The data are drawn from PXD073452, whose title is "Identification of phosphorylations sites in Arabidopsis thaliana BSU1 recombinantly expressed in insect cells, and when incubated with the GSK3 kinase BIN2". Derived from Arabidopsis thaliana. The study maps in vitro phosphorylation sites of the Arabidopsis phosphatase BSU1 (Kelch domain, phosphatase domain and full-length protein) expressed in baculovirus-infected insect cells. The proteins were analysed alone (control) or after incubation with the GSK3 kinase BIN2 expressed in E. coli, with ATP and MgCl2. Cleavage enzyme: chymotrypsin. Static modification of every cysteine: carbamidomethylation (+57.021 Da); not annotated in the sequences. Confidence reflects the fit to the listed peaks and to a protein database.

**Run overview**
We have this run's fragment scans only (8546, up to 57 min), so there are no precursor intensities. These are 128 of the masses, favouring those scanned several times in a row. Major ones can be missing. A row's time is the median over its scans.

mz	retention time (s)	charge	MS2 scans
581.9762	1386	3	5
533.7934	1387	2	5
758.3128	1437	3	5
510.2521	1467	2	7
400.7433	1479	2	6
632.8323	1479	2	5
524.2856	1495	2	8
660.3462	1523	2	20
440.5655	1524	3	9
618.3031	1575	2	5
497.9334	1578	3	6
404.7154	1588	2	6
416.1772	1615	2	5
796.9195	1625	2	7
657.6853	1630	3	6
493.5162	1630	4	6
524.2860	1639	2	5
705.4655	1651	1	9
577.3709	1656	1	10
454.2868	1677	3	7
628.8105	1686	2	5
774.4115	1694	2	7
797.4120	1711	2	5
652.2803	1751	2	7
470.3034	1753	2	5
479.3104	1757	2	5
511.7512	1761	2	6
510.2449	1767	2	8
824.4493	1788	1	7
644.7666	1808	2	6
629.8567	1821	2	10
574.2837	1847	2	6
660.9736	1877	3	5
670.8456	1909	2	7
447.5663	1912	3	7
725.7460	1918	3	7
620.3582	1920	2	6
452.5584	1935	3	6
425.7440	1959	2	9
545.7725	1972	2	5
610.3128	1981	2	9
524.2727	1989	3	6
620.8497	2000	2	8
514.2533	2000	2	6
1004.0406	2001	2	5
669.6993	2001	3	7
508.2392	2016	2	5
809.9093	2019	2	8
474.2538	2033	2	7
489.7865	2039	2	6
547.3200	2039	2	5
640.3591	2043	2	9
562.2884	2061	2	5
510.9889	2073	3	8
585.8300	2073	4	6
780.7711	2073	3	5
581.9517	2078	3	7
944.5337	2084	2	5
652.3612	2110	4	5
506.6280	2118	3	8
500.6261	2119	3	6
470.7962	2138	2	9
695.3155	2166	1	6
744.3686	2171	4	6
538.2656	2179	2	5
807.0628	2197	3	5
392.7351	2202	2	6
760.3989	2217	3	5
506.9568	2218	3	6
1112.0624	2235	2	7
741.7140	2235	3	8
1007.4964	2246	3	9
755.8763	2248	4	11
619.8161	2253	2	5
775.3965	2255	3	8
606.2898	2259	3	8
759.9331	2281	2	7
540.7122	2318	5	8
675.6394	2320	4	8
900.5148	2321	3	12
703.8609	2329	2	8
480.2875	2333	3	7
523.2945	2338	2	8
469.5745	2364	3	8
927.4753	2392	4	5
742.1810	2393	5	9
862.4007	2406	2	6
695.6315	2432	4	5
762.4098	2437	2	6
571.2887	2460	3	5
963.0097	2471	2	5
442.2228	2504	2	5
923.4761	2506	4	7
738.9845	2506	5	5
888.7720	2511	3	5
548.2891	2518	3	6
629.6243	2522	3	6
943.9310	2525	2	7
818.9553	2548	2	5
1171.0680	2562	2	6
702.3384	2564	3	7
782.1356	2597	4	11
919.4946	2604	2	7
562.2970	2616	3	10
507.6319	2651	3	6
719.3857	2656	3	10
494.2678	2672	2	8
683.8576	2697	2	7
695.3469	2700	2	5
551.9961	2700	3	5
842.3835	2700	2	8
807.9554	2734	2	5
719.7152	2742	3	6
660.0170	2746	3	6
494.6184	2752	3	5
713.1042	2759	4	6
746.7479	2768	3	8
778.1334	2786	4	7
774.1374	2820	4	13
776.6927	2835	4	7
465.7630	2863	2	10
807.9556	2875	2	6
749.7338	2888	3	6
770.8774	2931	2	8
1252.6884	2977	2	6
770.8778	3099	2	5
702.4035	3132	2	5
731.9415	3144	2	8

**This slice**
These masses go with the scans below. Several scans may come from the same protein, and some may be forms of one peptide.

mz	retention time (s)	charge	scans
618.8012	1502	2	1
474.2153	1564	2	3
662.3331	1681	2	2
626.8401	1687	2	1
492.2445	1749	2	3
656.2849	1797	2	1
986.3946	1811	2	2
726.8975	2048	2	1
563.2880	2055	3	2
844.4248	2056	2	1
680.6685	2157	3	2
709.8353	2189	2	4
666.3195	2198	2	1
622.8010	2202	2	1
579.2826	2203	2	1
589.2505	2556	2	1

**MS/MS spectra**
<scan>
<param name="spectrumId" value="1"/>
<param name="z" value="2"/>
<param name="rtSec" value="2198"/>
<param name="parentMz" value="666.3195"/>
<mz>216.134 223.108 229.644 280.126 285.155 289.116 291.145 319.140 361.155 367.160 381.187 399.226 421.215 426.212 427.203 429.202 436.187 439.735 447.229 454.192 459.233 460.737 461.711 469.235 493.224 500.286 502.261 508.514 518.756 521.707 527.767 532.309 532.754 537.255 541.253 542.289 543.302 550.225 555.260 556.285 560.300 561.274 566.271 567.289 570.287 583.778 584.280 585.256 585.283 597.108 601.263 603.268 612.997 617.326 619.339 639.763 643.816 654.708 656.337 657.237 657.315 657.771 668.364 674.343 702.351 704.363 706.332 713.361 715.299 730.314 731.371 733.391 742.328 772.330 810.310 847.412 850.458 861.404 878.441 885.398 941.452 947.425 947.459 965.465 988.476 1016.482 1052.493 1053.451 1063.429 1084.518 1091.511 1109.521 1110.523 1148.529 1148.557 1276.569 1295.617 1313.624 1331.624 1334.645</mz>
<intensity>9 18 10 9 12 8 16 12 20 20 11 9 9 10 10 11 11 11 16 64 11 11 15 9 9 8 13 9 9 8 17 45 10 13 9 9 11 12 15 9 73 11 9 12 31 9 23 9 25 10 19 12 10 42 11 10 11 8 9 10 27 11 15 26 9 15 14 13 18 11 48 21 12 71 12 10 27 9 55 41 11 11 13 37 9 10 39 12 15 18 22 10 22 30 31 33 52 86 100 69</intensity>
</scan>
Putative peptide: SSKGSLGGGFSSGGF 0.99
Protein: Keratin, type I cytoskeletal 10 (KRT10, P13645, Homo sapiens) (or a close relative), a common contaminant
Fragment matches: internal-SK = 216.134, y2 = 223.108, y3 = 280.126, b3-H2O = 285.155, internal-SSGG = 289.116, internal-GGGF = 319.140, y4 = 367.160, b5-H2O = 429.202, y5-H2O = 436.187, y5 = 454.192, a6 = 532.309, b6-H2O = 542.289, b13++ = 555.260, b6 = 560.300, y13-H2O++ = 570.287, b14++ = 583.778, y6 = 601.263, b7 = 617.326, b8-H2O = 656.337, precursor-H2O++ = 657.315, b8 = 674.343, b9-H2O = 713.361, y8 = 715.299, b9 = 731.371, y9 = 772.330, b10-NH3 = 861.404, b10 = 878.441, y10 = 885.398, b11-H2O = 947.459, b11 = 965.465, b12 = 1052.493, b13-H2O = 1091.511, b13 = 1109.521, b14-H2O = 1148.529, precursor = 1331.624

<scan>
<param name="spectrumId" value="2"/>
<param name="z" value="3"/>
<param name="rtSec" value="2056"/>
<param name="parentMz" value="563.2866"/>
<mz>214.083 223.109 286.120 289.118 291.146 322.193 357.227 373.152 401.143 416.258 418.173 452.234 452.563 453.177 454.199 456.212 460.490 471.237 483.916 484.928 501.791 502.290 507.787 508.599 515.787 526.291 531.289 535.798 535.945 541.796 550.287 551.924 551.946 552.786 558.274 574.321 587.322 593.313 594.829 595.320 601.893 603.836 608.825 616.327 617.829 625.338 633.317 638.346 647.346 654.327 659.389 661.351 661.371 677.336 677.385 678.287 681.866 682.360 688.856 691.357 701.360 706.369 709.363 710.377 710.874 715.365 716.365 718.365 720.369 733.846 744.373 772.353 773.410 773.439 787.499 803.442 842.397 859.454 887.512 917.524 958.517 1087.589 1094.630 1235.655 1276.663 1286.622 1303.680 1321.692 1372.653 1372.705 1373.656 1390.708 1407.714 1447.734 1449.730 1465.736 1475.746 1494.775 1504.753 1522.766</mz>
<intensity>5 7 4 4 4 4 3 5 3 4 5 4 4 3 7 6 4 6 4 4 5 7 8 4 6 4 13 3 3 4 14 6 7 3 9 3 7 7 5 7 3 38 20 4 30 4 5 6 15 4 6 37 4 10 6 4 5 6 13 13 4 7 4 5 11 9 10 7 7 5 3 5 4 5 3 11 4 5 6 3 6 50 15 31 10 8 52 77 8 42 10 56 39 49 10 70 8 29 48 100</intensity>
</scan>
Against scan 1, the neutral mass is about 356.21 Da heavier. Recurring here: scan 1's y2 and y5. Shifted by that mass: scan 1's b9 to 1087.589 (b12 here), b11 to 1321.692 (b14 here), b13 to 1465.736 (b16 here).
Putative peptide: RISSSKGSLGGGFSSGGF 0.99
Protein: Keratin, type I cytoskeletal 10 (KRT10, P13645, Homo sapiens) (or a close relative), a common contaminant
Fragment matches: y2 = 223.109, internal-SSGG = 289.118, b3 = 357.227, y5 = 454.199, b11++ = 515.787, b5 = 531.289, b13-H2O++ = 608.825, b13++ = 617.829, b6 = 659.389, b14++ = 661.351, b8 = 803.442, b12 = 1087.589, b14-H2O = 1303.680, b14 = 1321.692, b15-H2O = 1390.708, b16-H2O = 1447.734, b16 = 1465.736, a17 = 1494.775, b17-H2O = 1504.753, b17 = 1522.766

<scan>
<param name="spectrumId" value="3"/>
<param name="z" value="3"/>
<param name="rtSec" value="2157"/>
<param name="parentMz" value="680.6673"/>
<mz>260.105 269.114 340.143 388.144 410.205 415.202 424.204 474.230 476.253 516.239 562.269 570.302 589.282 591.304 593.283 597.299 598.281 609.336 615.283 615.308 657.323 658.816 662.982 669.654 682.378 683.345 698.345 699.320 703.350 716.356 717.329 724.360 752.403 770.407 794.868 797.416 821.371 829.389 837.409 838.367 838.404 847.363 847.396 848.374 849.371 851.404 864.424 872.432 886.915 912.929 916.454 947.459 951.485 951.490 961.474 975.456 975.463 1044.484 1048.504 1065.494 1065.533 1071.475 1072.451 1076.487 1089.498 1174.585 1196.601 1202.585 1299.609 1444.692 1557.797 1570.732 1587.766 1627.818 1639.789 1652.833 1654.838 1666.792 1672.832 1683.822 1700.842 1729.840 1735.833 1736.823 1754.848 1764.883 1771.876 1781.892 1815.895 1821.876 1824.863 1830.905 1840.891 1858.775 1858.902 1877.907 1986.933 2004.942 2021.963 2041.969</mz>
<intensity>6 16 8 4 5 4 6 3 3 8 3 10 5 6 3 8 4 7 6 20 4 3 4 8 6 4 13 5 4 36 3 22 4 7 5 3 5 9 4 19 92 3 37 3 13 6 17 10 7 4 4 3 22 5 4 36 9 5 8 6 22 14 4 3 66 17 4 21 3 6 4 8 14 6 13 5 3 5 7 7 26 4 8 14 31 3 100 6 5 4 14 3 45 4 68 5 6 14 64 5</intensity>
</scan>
Putative peptide: SGNEKVTMQNLNDRLASY 0.99
Protein: Keratin, type I cytoskeletal 10 (KRT10, P13645, Homo sapiens) (or a close relative), a common contaminant
Fragment matches: internal-MQ = 260.105, y2 = 269.114, b4 = 388.144, b8-H2O++ = 415.202, b8++ = 424.204, y8++ = 476.253, b5 = 516.239, b11-NH3++ = 593.283, y10++ = 597.299, b6-NH3 = 598.281, y5 = 609.336, b6 = 615.308, b12++ = 658.816, b7-H2O = 698.345, b7 = 716.356, y6 = 724.360, y7-NH3 = 821.371, b8-H2O = 829.389, y7 = 838.404, b8 = 847.396, a9 = 947.459, y8 = 951.490, b9 = 975.456, y9-NH3 = 1048.504, y9 = 1065.533, b10-H2O = 1071.475, b10 = 1089.498, a11 = 1174.585, b11 = 1202.585, b12-NH3 = 1299.609, b14-NH3 = 1570.732, b14 = 1587.766, y14 = 1652.833, b15-NH3 = 1683.822, b15 = 1700.842, b16-NH3 = 1754.848, b16 = 1771.876, y15 = 1781.892, a17 = 1830.905, b17-H2O = 1840.891, b17 = 1858.902, y16-H2O = 1877.907

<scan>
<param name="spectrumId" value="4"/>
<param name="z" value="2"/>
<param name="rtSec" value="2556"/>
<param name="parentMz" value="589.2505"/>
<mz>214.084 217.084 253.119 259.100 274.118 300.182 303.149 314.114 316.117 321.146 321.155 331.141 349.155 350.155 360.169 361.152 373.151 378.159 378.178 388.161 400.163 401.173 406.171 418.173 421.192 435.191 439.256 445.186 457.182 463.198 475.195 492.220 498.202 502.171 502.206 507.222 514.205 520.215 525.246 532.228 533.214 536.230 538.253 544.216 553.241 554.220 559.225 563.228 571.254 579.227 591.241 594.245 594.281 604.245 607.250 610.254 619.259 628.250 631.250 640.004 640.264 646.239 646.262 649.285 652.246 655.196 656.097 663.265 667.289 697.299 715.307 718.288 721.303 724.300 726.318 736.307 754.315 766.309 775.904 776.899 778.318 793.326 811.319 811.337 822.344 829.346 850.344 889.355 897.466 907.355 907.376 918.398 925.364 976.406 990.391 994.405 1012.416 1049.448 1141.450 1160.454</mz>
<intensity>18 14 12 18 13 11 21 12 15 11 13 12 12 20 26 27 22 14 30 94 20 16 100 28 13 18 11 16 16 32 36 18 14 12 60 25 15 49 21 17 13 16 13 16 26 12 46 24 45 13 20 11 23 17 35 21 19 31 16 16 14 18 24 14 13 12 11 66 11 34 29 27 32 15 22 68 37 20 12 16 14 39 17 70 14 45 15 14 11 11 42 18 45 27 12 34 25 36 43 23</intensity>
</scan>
Putative peptide: GGSFGGGSFGGGSF 0.99
Protein: Keratin, type I cytoskeletal 10 (KRT10, P13645, Homo sapiens) (or a close relative), a common contaminant
Fragment matches: y2 = 253.119, a4 = 321.155, b4-H2O = 331.141, b4 = 349.155, a5 = 378.178, b5-H2O = 388.161, b5 = 406.171, b6-H2O = 445.186, b6 = 463.198, a7 = 492.220, b7-H2O = 502.206, b7 = 520.215, y6-H2O = 553.241, y6 = 571.254, b8 = 607.250, y7-H2O = 640.264, y8-H2O = 697.299, y8 = 715.307, a9 = 726.318, b9-H2O = 736.307, b9 = 754.315, b10-H2O = 793.326, b10 = 811.337, y10 = 829.346, b11-H2O = 850.344, b12-H2O = 907.376, b12 = 925.364, y11 = 976.406, b13-H2O = 994.405, b13 = 1012.416

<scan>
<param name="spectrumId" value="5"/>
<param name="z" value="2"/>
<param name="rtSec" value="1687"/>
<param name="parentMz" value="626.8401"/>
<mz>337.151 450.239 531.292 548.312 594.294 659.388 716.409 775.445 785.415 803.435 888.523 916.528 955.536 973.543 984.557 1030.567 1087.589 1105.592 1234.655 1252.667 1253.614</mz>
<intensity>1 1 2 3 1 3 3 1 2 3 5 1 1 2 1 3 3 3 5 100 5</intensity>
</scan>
Against scan 2, the neutral mass is about 435.17 Da lighter. The peaks in common include that scan's b5, b6, b8 and b12. Shifted by that mass: that scan's b16 to 1030.567 (b11 here).
Putative peptide: RISSSKGSLGGGF 0.99
Protein: Keratin, type I cytoskeletal 10 (KRT10, P13645, Homo sapiens) (or a close relative), a common contaminant
Fragment matches: y4 = 337.151, y5 = 450.239, b5 = 531.292, y7 = 594.294, b6 = 659.388, b7 = 716.409, a8 = 775.445, b8 = 803.435, b9 = 916.528, b10-H2O = 955.536, b10 = 973.543, b11 = 1030.567, b12 = 1087.589, precursor = 1252.667

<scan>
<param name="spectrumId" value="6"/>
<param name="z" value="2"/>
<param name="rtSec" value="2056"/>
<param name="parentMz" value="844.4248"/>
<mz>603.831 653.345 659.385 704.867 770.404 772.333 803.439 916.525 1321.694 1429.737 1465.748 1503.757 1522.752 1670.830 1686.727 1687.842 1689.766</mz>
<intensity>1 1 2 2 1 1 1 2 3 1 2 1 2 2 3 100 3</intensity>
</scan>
The same neutral mass as scan 2, in a different charge state and at about the same time. Recurring here: scan 2's b6, b8, b14, b16 and b17.
Putative peptide: RISSSKGSLGGGFSSGGF 0.90
Protein: Keratin, type I cytoskeletal 10 (KRT10, P13645, Homo sapiens) (or a close relative), a common contaminant
Fragment matches: b6 = 659.385, b15++ = 704.867, y9 = 772.333, b8 = 803.439, b9 = 916.525, b14 = 1321.694, b16 = 1465.748, b17 = 1522.752, precursor = 1687.842

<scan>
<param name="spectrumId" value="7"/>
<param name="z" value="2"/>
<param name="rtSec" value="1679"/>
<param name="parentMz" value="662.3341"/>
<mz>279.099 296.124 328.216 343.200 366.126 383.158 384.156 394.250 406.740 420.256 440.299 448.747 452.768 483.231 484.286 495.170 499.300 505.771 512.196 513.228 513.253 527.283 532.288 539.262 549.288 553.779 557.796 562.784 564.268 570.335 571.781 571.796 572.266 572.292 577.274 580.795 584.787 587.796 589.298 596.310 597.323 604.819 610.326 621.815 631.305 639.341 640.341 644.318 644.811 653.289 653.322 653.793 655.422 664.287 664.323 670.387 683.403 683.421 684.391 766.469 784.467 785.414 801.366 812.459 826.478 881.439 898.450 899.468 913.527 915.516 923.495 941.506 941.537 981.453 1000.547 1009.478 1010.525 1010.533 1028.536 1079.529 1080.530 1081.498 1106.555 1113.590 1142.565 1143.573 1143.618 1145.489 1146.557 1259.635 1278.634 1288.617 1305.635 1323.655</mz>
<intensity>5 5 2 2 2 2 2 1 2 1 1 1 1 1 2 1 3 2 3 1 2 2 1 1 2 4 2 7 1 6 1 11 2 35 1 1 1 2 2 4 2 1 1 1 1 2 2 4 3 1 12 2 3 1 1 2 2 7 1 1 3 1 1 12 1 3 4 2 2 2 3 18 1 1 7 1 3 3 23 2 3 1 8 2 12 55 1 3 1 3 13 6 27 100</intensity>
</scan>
Putative peptide: DKVRALEESNY 0.99
Protein: Keratin, type I cytoskeletal 10 (KRT10, P13645, Homo sapiens) (or a close relative), a common contaminant
Fragment matches: y2-NH3 = 279.099, y2 = 296.124, b3 = 343.200, y3-NH3 = 366.126, y3 = 383.158, b7++ = 406.740, internal-VRAL = 440.299, y4-NH3 = 495.170, b4 = 499.300, b9-H2O++ = 505.771, y4 = 512.196, b10-H2O++ = 562.784, b5 = 570.335, b10++ = 571.796, y10-NH3++ = 596.310, y10++ = 604.819, precursor-H2O++ = 653.322, a6 = 655.422, b6 = 683.421, a7 = 784.467, b7 = 812.459, b8-H2O = 923.495, b8 = 941.506, y8 = 981.453, a9 = 1000.547, b9-H2O = 1010.525, b9 = 1028.536, y9 = 1080.530, b10 = 1142.565, precursor = 1323.655

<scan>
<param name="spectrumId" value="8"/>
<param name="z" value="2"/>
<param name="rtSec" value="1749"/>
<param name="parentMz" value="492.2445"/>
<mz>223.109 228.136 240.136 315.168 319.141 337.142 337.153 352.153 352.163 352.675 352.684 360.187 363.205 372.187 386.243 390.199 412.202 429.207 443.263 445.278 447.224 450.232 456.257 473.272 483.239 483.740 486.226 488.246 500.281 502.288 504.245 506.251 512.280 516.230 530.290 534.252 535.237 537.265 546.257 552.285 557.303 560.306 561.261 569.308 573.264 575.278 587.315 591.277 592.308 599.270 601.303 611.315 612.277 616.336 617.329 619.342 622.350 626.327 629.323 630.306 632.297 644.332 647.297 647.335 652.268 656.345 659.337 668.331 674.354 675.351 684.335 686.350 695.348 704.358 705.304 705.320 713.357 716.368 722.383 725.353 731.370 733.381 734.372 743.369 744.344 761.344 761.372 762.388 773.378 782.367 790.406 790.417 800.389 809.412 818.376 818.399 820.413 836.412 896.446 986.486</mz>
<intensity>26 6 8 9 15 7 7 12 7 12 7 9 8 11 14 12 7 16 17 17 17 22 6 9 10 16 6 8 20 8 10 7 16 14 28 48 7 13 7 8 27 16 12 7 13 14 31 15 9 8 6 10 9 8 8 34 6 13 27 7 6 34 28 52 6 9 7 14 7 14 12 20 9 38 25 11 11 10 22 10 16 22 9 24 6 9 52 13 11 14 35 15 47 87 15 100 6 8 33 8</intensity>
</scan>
Compared with scan 5, this peptide measures about 269.19 Da lighter. Recurring here: that scan's y4 and y5. Moved by the same mass: scan 5's b6 to 390.199 (b4 here), b7 to 447.224 (b5 here), b8 to 534.252 (b6 here), b9 to 647.335 (b7 here), b10 to 704.358 (b8 here).
Putative peptide: SSSKGSLGGGF 0.99
Protein: Keratin, type I cytoskeletal 10 (KRT10, P13645, Homo sapiens) (or a close relative), a common contaminant
Fragment matches: y2 = 223.109, internal-LGG = 228.136, b7-H2O++ = 315.168, y4-H2O = 319.141, y4 = 337.153, b8++ = 352.684, internal-SSKG = 360.187, b4-H2O = 372.187, internal-KGSL = 386.243, b4 = 390.199, b5-H2O = 429.207, b5 = 447.224, y5 = 450.232, precursor-H2O++ = 483.239, b6 = 534.252, y6 = 537.265, a7 = 619.342, b7-H2O = 629.323, b7-NH3 = 630.306, b7 = 647.335, b8-H2O = 686.350, b8 = 704.358, y8 = 722.383, a9 = 733.381, b9-H2O = 743.369, b9-NH3 = 744.344, b9 = 761.372, a10 = 790.406, b10-H2O = 800.389, y9 = 809.412, b10 = 818.399, y10 = 896.446

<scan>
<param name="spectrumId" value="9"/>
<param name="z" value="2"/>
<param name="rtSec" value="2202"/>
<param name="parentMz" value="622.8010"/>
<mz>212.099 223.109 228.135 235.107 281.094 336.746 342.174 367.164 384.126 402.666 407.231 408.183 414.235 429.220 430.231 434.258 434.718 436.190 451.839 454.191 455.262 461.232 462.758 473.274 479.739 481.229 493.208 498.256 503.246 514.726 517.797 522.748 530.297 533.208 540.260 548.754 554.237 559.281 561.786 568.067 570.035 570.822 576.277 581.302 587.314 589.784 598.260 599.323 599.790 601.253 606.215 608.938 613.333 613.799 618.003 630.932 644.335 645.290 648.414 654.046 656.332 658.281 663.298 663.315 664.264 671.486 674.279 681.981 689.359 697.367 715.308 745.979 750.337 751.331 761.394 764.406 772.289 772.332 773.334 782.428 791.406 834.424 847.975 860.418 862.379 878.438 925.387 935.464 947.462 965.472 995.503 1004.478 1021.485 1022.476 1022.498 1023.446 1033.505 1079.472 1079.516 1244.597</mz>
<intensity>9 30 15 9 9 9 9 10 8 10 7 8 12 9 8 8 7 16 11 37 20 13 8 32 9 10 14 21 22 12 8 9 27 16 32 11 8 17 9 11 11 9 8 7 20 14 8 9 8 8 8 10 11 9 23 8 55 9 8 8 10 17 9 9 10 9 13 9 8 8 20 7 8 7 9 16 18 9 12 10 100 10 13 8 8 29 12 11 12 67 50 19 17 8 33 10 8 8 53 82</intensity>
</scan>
Compared with scan 1, this peptide measures about 87.04 Da lighter. The peaks in common include scan 1's y2, y4, y5, y6, y8 and y9. Shifted by that mass: that scan's b6 to 473.274 (b5 here), b7 to 530.297 (b6 here), b8 to 587.314 (b7 here), b9 to 644.335 (b8 here), b10 to 791.406 (b9 here).
Putative peptide: SKGSLGGGFSSGGF 0.99
Protein: Keratin, type I cytoskeletal 10 (KRT10, P13645, Homo sapiens) (or a close relative), a common contaminant
Fragment matches: y2 = 223.109, internal-LGG = 228.135, internal-FS = 235.107, b4-H2O = 342.174, y4 = 367.164, y5-H2O = 436.190, y5 = 454.191, b5-H2O = 455.262, b5 = 473.274, b6 = 530.297, b13++ = 540.260, b7 = 587.314, y6 = 601.253, precursor-H2O++ = 613.799, b8 = 644.335, y7 = 658.281, y8 = 715.308, y9 = 772.332, b9 = 791.406, b10-H2O = 860.418, b10 = 878.438, b11-H2O = 947.462, b11 = 965.472, b12-H2O = 1004.478, b12 = 1022.498, b13 = 1079.516, precursor = 1244.597

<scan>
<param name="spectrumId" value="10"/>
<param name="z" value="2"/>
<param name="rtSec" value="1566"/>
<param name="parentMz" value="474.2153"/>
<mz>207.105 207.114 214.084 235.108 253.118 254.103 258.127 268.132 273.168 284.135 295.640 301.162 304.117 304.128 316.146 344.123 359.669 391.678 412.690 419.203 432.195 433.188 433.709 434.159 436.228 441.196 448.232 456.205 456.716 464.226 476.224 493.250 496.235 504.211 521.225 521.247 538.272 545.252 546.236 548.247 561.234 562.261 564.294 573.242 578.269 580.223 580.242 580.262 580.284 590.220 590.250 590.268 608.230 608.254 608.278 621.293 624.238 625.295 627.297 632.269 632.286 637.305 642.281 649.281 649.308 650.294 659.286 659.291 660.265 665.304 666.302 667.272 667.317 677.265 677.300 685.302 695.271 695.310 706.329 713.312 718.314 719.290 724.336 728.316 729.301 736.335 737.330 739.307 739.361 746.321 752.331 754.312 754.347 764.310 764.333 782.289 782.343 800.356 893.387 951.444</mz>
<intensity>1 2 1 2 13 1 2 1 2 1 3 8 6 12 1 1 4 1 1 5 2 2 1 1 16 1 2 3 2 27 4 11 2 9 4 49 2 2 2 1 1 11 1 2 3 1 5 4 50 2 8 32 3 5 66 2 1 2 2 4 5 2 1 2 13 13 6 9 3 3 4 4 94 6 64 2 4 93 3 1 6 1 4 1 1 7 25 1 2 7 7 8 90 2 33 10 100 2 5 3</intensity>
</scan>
Putative peptide: RGSYGSSSF 0.99
Protein: Keratin, type I cytoskeletal 10 (KRT10, P13645, Homo sapiens) (or a close relative), a common contaminant
Fragment matches: y2-H2O = 235.108, y2 = 253.118, a3 = 273.168, b3-NH3 = 284.135, b6-H2O++ = 295.640, b3 = 301.162, b8++ = 391.678, a4 = 436.228, b4 = 464.226, a5 = 493.250, b5 = 521.247, a6 = 580.284, b6-H2O = 590.268, b6 = 608.278, a7 = 667.317, b7-H2O = 677.300, b7 = 695.310, a8 = 754.347, b8-H2O = 764.333, b8 = 782.343

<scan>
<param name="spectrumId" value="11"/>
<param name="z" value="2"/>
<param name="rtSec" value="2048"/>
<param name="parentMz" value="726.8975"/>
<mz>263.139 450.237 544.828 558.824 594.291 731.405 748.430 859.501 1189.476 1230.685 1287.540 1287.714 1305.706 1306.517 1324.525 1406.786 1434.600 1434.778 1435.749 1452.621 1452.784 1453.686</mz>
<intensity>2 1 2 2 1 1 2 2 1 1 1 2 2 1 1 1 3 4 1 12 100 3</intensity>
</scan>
Against scan 5, this peptide measures about 200.11 Da heavier. Shared peaks include scan 5's y5 and y7. Shifted by that mass: that scan's b5 to 731.405 (b7 here), b6 to 859.501 (b8 here), b11 to 1230.685 (b13 here), b12 to 1287.714 (b14 here).
Putative peptide: SLRISSSKGSLGGGF 0.90
Protein: Keratin, type I cytoskeletal 10 (KRT10, P13645, Homo sapiens) (or a close relative), a common contaminant
Fragment matches: y5 = 450.237, b11++ = 558.824, y7 = 594.291, b7 = 731.405, b8 = 859.501, b13 = 1230.685, b14 = 1287.714, precursor = 1452.784

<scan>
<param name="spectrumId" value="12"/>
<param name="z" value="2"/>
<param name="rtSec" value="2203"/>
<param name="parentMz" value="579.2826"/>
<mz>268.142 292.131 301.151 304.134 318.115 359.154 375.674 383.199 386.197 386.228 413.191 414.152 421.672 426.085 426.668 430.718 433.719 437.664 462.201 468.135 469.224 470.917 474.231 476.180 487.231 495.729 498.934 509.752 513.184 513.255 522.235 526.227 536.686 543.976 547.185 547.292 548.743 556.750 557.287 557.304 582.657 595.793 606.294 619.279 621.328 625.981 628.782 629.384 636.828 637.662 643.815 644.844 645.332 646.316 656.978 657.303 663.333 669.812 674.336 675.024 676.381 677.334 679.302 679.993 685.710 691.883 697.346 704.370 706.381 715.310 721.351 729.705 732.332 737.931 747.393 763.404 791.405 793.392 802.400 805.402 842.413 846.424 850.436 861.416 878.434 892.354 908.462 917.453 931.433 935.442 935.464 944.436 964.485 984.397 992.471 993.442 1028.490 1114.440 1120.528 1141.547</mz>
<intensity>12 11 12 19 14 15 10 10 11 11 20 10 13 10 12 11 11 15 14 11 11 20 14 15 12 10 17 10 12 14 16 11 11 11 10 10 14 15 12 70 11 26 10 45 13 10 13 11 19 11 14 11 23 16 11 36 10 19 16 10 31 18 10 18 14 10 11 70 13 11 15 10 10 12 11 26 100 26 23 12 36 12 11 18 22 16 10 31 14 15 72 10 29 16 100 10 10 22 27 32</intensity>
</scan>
Against scan 9, the neutral mass is about 87.04 Da lighter. Shared peaks include scan 9's y8. Moved by the same mass: that scan's b8 to 557.304 (b7 here), b9 to 704.370 (b8 here), b10 to 791.405 (b9 here), b11 to 878.434 (b10 here), b12 to 935.464 (b11 here).
Putative peptide: KGSLGGGFSSGGF 0.99
Protein: Keratin, type I cytoskeletal 10 (KRT10, P13645, Homo sapiens) (or a close relative), a common contaminant
Fragment matches: internal-GFS = 292.131, b10-H2O++ = 430.718, b7 = 557.304, a8 = 676.381, b8 = 704.370, y8 = 715.310, a9 = 763.404, b9 = 791.405, a10 = 850.436, b10-NH3 = 861.416, b10 = 878.434, b11-H2O = 917.453, b11 = 935.464, a12 = 964.485, b12 = 992.471

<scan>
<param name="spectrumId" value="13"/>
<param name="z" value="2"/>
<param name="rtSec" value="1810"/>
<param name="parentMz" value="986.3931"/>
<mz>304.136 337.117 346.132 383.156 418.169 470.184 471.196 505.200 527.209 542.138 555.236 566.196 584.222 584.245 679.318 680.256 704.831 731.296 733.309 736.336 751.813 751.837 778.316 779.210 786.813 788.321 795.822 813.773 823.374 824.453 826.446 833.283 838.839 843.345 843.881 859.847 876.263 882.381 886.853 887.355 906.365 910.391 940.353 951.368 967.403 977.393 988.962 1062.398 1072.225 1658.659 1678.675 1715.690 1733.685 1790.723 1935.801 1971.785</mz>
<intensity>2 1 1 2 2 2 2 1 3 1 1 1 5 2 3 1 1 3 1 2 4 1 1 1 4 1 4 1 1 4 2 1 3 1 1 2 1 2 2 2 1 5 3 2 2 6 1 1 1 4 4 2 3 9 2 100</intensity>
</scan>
Putative peptide: SGGSFSRGSSGGGCFGGSSGGY 0.90
Protein: Keratin, type I cytoskeletal 10 (KRT10, P13645, Homo sapiens) (or a close relative), a common contaminant
Fragment matches: y4 = 383.156, b5-H2O = 418.169, y5 = 470.184, b6-H2O = 505.200, y6 = 527.209, y7 = 584.222, b7 = 679.318, y8 = 731.296, b8 = 736.336, b17++ = 751.813, b18-NH3++ = 786.813, b9 = 823.374, b19++ = 838.839, b21-H2O++ = 886.853, b21-NH3++ = 887.355, b10 = 910.391, precursor-H2O++ = 977.393, y12 = 1062.398, b19-H2O = 1658.659, b20-H2O = 1715.690, b20 = 1733.685, b21 = 1790.723, precursor = 1971.785

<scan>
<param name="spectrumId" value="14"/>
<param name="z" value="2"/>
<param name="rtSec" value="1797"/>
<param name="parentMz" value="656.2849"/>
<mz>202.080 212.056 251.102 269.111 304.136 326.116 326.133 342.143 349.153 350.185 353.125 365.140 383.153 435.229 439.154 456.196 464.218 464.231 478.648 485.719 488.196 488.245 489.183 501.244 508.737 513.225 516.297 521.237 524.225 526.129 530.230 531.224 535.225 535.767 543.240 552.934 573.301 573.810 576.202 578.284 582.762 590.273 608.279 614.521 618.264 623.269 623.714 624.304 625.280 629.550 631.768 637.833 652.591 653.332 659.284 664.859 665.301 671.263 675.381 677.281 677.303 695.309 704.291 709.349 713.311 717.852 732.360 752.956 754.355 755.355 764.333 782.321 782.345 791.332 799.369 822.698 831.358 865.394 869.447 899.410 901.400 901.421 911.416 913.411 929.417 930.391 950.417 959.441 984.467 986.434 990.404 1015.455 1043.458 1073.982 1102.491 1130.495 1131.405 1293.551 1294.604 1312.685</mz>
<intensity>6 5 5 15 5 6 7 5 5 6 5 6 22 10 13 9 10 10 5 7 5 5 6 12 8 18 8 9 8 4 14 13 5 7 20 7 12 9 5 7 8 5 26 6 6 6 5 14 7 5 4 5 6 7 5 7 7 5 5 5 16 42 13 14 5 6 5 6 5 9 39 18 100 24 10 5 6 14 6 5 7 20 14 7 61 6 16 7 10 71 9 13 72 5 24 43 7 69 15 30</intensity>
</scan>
Compared with scan 10, this peptide measures about 364.14 Da heavier. Shared peaks include that scan's b4, b5, b6, b7 and b8.
Putative peptide: RGSYGSSSFGGSY 0.99
Protein: Keratin, type I cytoskeletal 10 (KRT10, P13645, Homo sapiens) (or a close relative), a common contaminant
Fragment matches: y2-H2O = 251.102, y2 = 269.111, y3 = 326.133, internal-SFGG = 349.153, y4-H2O = 365.140, y4 = 383.153, b9-H2O++ = 456.196, b4 = 464.231, b11-H2O++ = 513.225, b5 = 521.237, y5 = 530.230, b6-H2O = 590.273, b6 = 608.279, b7-H2O = 677.303, b7 = 695.309, y7 = 704.291, a8 = 754.355, b8-H2O = 764.333, b8 = 782.345, y8 = 791.332, a9 = 901.421, b9-H2O = 911.416, b9 = 929.417, b10 = 986.434, a11 = 1015.455, b11 = 1043.458, a12 = 1102.491, b12 = 1130.495

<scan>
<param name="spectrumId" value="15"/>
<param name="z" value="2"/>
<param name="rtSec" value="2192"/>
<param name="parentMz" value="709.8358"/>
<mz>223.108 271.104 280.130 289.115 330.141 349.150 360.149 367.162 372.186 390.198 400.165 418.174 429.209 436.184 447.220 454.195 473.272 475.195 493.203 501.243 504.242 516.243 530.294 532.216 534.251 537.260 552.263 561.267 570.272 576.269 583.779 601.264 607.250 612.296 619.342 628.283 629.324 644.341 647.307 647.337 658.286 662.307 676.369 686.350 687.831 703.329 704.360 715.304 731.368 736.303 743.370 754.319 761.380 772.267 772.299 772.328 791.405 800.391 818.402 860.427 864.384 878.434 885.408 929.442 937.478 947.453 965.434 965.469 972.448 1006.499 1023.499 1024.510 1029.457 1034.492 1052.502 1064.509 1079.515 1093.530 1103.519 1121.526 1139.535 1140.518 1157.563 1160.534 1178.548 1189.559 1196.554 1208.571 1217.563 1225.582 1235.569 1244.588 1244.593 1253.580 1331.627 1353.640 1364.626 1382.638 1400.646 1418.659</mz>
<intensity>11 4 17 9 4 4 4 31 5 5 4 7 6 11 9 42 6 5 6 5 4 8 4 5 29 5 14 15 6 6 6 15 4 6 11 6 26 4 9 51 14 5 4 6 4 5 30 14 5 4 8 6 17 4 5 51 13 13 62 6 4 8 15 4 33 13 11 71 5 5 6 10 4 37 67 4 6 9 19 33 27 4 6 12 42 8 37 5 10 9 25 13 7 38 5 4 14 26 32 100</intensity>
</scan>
Against scan 1, this peptide measures about 87.03 Da heavier. The peaks in common include that scan's y2, y3, y4, y5, y6, y8, y9 and y10. Moved by the same mass: scan 1's b6 to 647.337 (b7 here), b7 to 704.360 (b8 here), b8 to 761.380 (b9 here), b9 to 818.402 (b10 here), b10 to 965.469 (b11 here).
Putative peptide: SSSKGSLGGGFSSGGF 0.99
Protein: Keratin, type I cytoskeletal 10 (KRT10, P13645, Homo sapiens) (or a close relative), a common contaminant
Fragment matches: y2 = 223.108, y3 = 280.130, internal-SSGG = 289.115, y4-H2O = 349.150, y4 = 367.162, b4-H2O = 372.186, b4 = 390.198, b5-H2O = 429.209, y5-H2O = 436.184, b5 = 447.220, y5 = 454.195, b6-H2O = 516.243, b6 = 534.251, b13-H2O++ = 561.267, b13++ = 570.272, y6 = 601.264, a7 = 619.342, b7-H2O = 629.324, b7 = 647.337, y7 = 658.286, b8-H2O = 686.350, b8 = 704.360, y8 = 715.304, b9-H2O = 743.370, y9-H2O = 754.319, b9 = 761.380, y9 = 772.328, b10-H2O = 800.391, b10 = 818.402, y10 = 885.408, a11 = 937.478, b11-H2O = 947.453, b11 = 965.469, y11 = 972.448, a12 = 1024.510, y12 = 1029.457, b12-H2O = 1034.492, b12 = 1052.502, b13-H2O = 1121.526, b13 = 1139.535, y13 = 1157.563, b14-H2O = 1178.548, b14 = 1196.554, a15 = 1225.582, b15-H2O = 1235.569, y14 = 1244.593, b15 = 1253.580, y15 = 1331.627, precursor = 1418.659

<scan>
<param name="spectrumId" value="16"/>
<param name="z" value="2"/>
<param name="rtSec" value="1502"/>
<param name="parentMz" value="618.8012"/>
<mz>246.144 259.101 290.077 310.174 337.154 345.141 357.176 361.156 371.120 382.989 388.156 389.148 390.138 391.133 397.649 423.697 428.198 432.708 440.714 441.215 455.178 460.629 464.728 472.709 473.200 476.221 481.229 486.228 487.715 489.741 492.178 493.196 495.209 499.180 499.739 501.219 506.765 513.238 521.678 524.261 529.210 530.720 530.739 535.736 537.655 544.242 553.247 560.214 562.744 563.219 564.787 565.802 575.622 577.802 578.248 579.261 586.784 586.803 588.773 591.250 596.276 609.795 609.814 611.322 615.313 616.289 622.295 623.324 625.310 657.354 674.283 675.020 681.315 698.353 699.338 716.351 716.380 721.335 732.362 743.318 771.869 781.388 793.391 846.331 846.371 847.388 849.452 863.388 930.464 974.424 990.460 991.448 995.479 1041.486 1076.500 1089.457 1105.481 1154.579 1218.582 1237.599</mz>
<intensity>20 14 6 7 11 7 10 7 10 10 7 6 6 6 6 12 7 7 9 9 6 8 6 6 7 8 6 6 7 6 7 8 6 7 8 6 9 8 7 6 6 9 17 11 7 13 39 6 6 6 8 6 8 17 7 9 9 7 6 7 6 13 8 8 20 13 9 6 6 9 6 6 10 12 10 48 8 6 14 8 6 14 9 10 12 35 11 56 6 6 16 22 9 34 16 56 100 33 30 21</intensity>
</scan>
Relative to scan 3, the neutral mass is about 803.39 Da lighter. Recurring here: that scan's b6 and b7. Moved by the same mass: that scan's y14 to 849.452 (y7 here).
Putative peptide: SGNEKVTM(+15.99)QNL 0.99
Protein: Keratin, type I cytoskeletal 10 (KRT10, P13645, Homo sapiens) (or a close relative), a common contaminant
Fragment matches: y2 = 246.144, b3 = 259.101, y3-NH3 = 357.176, b4-NH3 = 371.120, y8-NH3++ = 481.229, b9-NH3++ = 487.715, y8++ = 489.741, b10-H2O++ = 544.242, b10++ = 553.247, precursor-H2O++ = 609.795, b6 = 615.313, y5 = 622.295, y6-CH4SO = 657.354, b7-H2O = 698.353, b7-NH3 = 699.338, b7 = 716.351, b8-NH3 = 846.371, y7 = 849.452, b8 = 863.388, b9-NH3 = 974.424, b9 = 991.448, b10-CH4SO = 1041.486, b10 = 1105.481

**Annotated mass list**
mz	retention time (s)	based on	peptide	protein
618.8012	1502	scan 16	SGNEKVTM(+15.99)QNL	KRT10 of Homo sapiens (or a close relative), a contaminant
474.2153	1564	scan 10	RGSYGSSSF	KRT10 of Homo sapiens (or a close relative), a contaminant
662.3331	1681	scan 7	DKVRALEESNY	KRT10 of Homo sapiens (or a close relative), a contaminant
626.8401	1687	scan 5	RISSSKGSLGGGF	KRT10 of Homo sapiens (or a close relative), a contaminant
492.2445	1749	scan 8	SSSKGSLGGGF	KRT10 of Homo sapiens (or a close relative), a contaminant
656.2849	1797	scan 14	RGSYGSSSFGGSY	KRT10 of Homo sapiens (or a close relative), a contaminant
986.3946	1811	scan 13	SGGSFSRGSSGGGCFGGSSGGY	KRT10 of Homo sapiens (or a close relative), a contaminant
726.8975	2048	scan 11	SLRISSSKGSLGGGF	KRT10 of Homo sapiens (or a close relative), a contaminant
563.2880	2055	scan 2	RISSSKGSLGGGFSSGGF	KRT10 of Homo sapiens (or a close relative), a contaminant
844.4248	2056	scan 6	RISSSKGSLGGGFSSGGF	KRT10 of Homo sapiens (or a close relative), a contaminant
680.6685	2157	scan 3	SGNEKVTMQNLNDRLASY	KRT10 of Homo sapiens (or a close relative), a contaminant
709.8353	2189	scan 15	SSSKGSLGGGFSSGGF	KRT10 of Homo sapiens (or a close relative), a contaminant
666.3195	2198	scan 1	SSKGSLGGGFSSGGF	KRT10 of Homo sapiens (or a close relative), a contaminant
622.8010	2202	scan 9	SKGSLGGGFSSGGF	KRT10 of Homo sapiens (or a close relative), a contaminant
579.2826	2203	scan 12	KGSLGGGFSSGGF	KRT10 of Homo sapiens (or a close relative), a contaminant
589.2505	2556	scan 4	GGSFGGGSFGGGSF	KRT10 of Homo sapiens (or a close relative), a contaminant

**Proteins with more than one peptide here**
- Scans 1, 2, 3, 4, 5, 6, 7, 8, 9, 10, 11, 12, 13, 14, 15 and 16: 15 peptides of Keratin, type I cytoskeletal 10 (KRT10, P13645, Homo sapiens), a common contaminant. These scans cover residues 33-74, 86-98, 104-117, 143-160 and 162-172 of its 584 residues.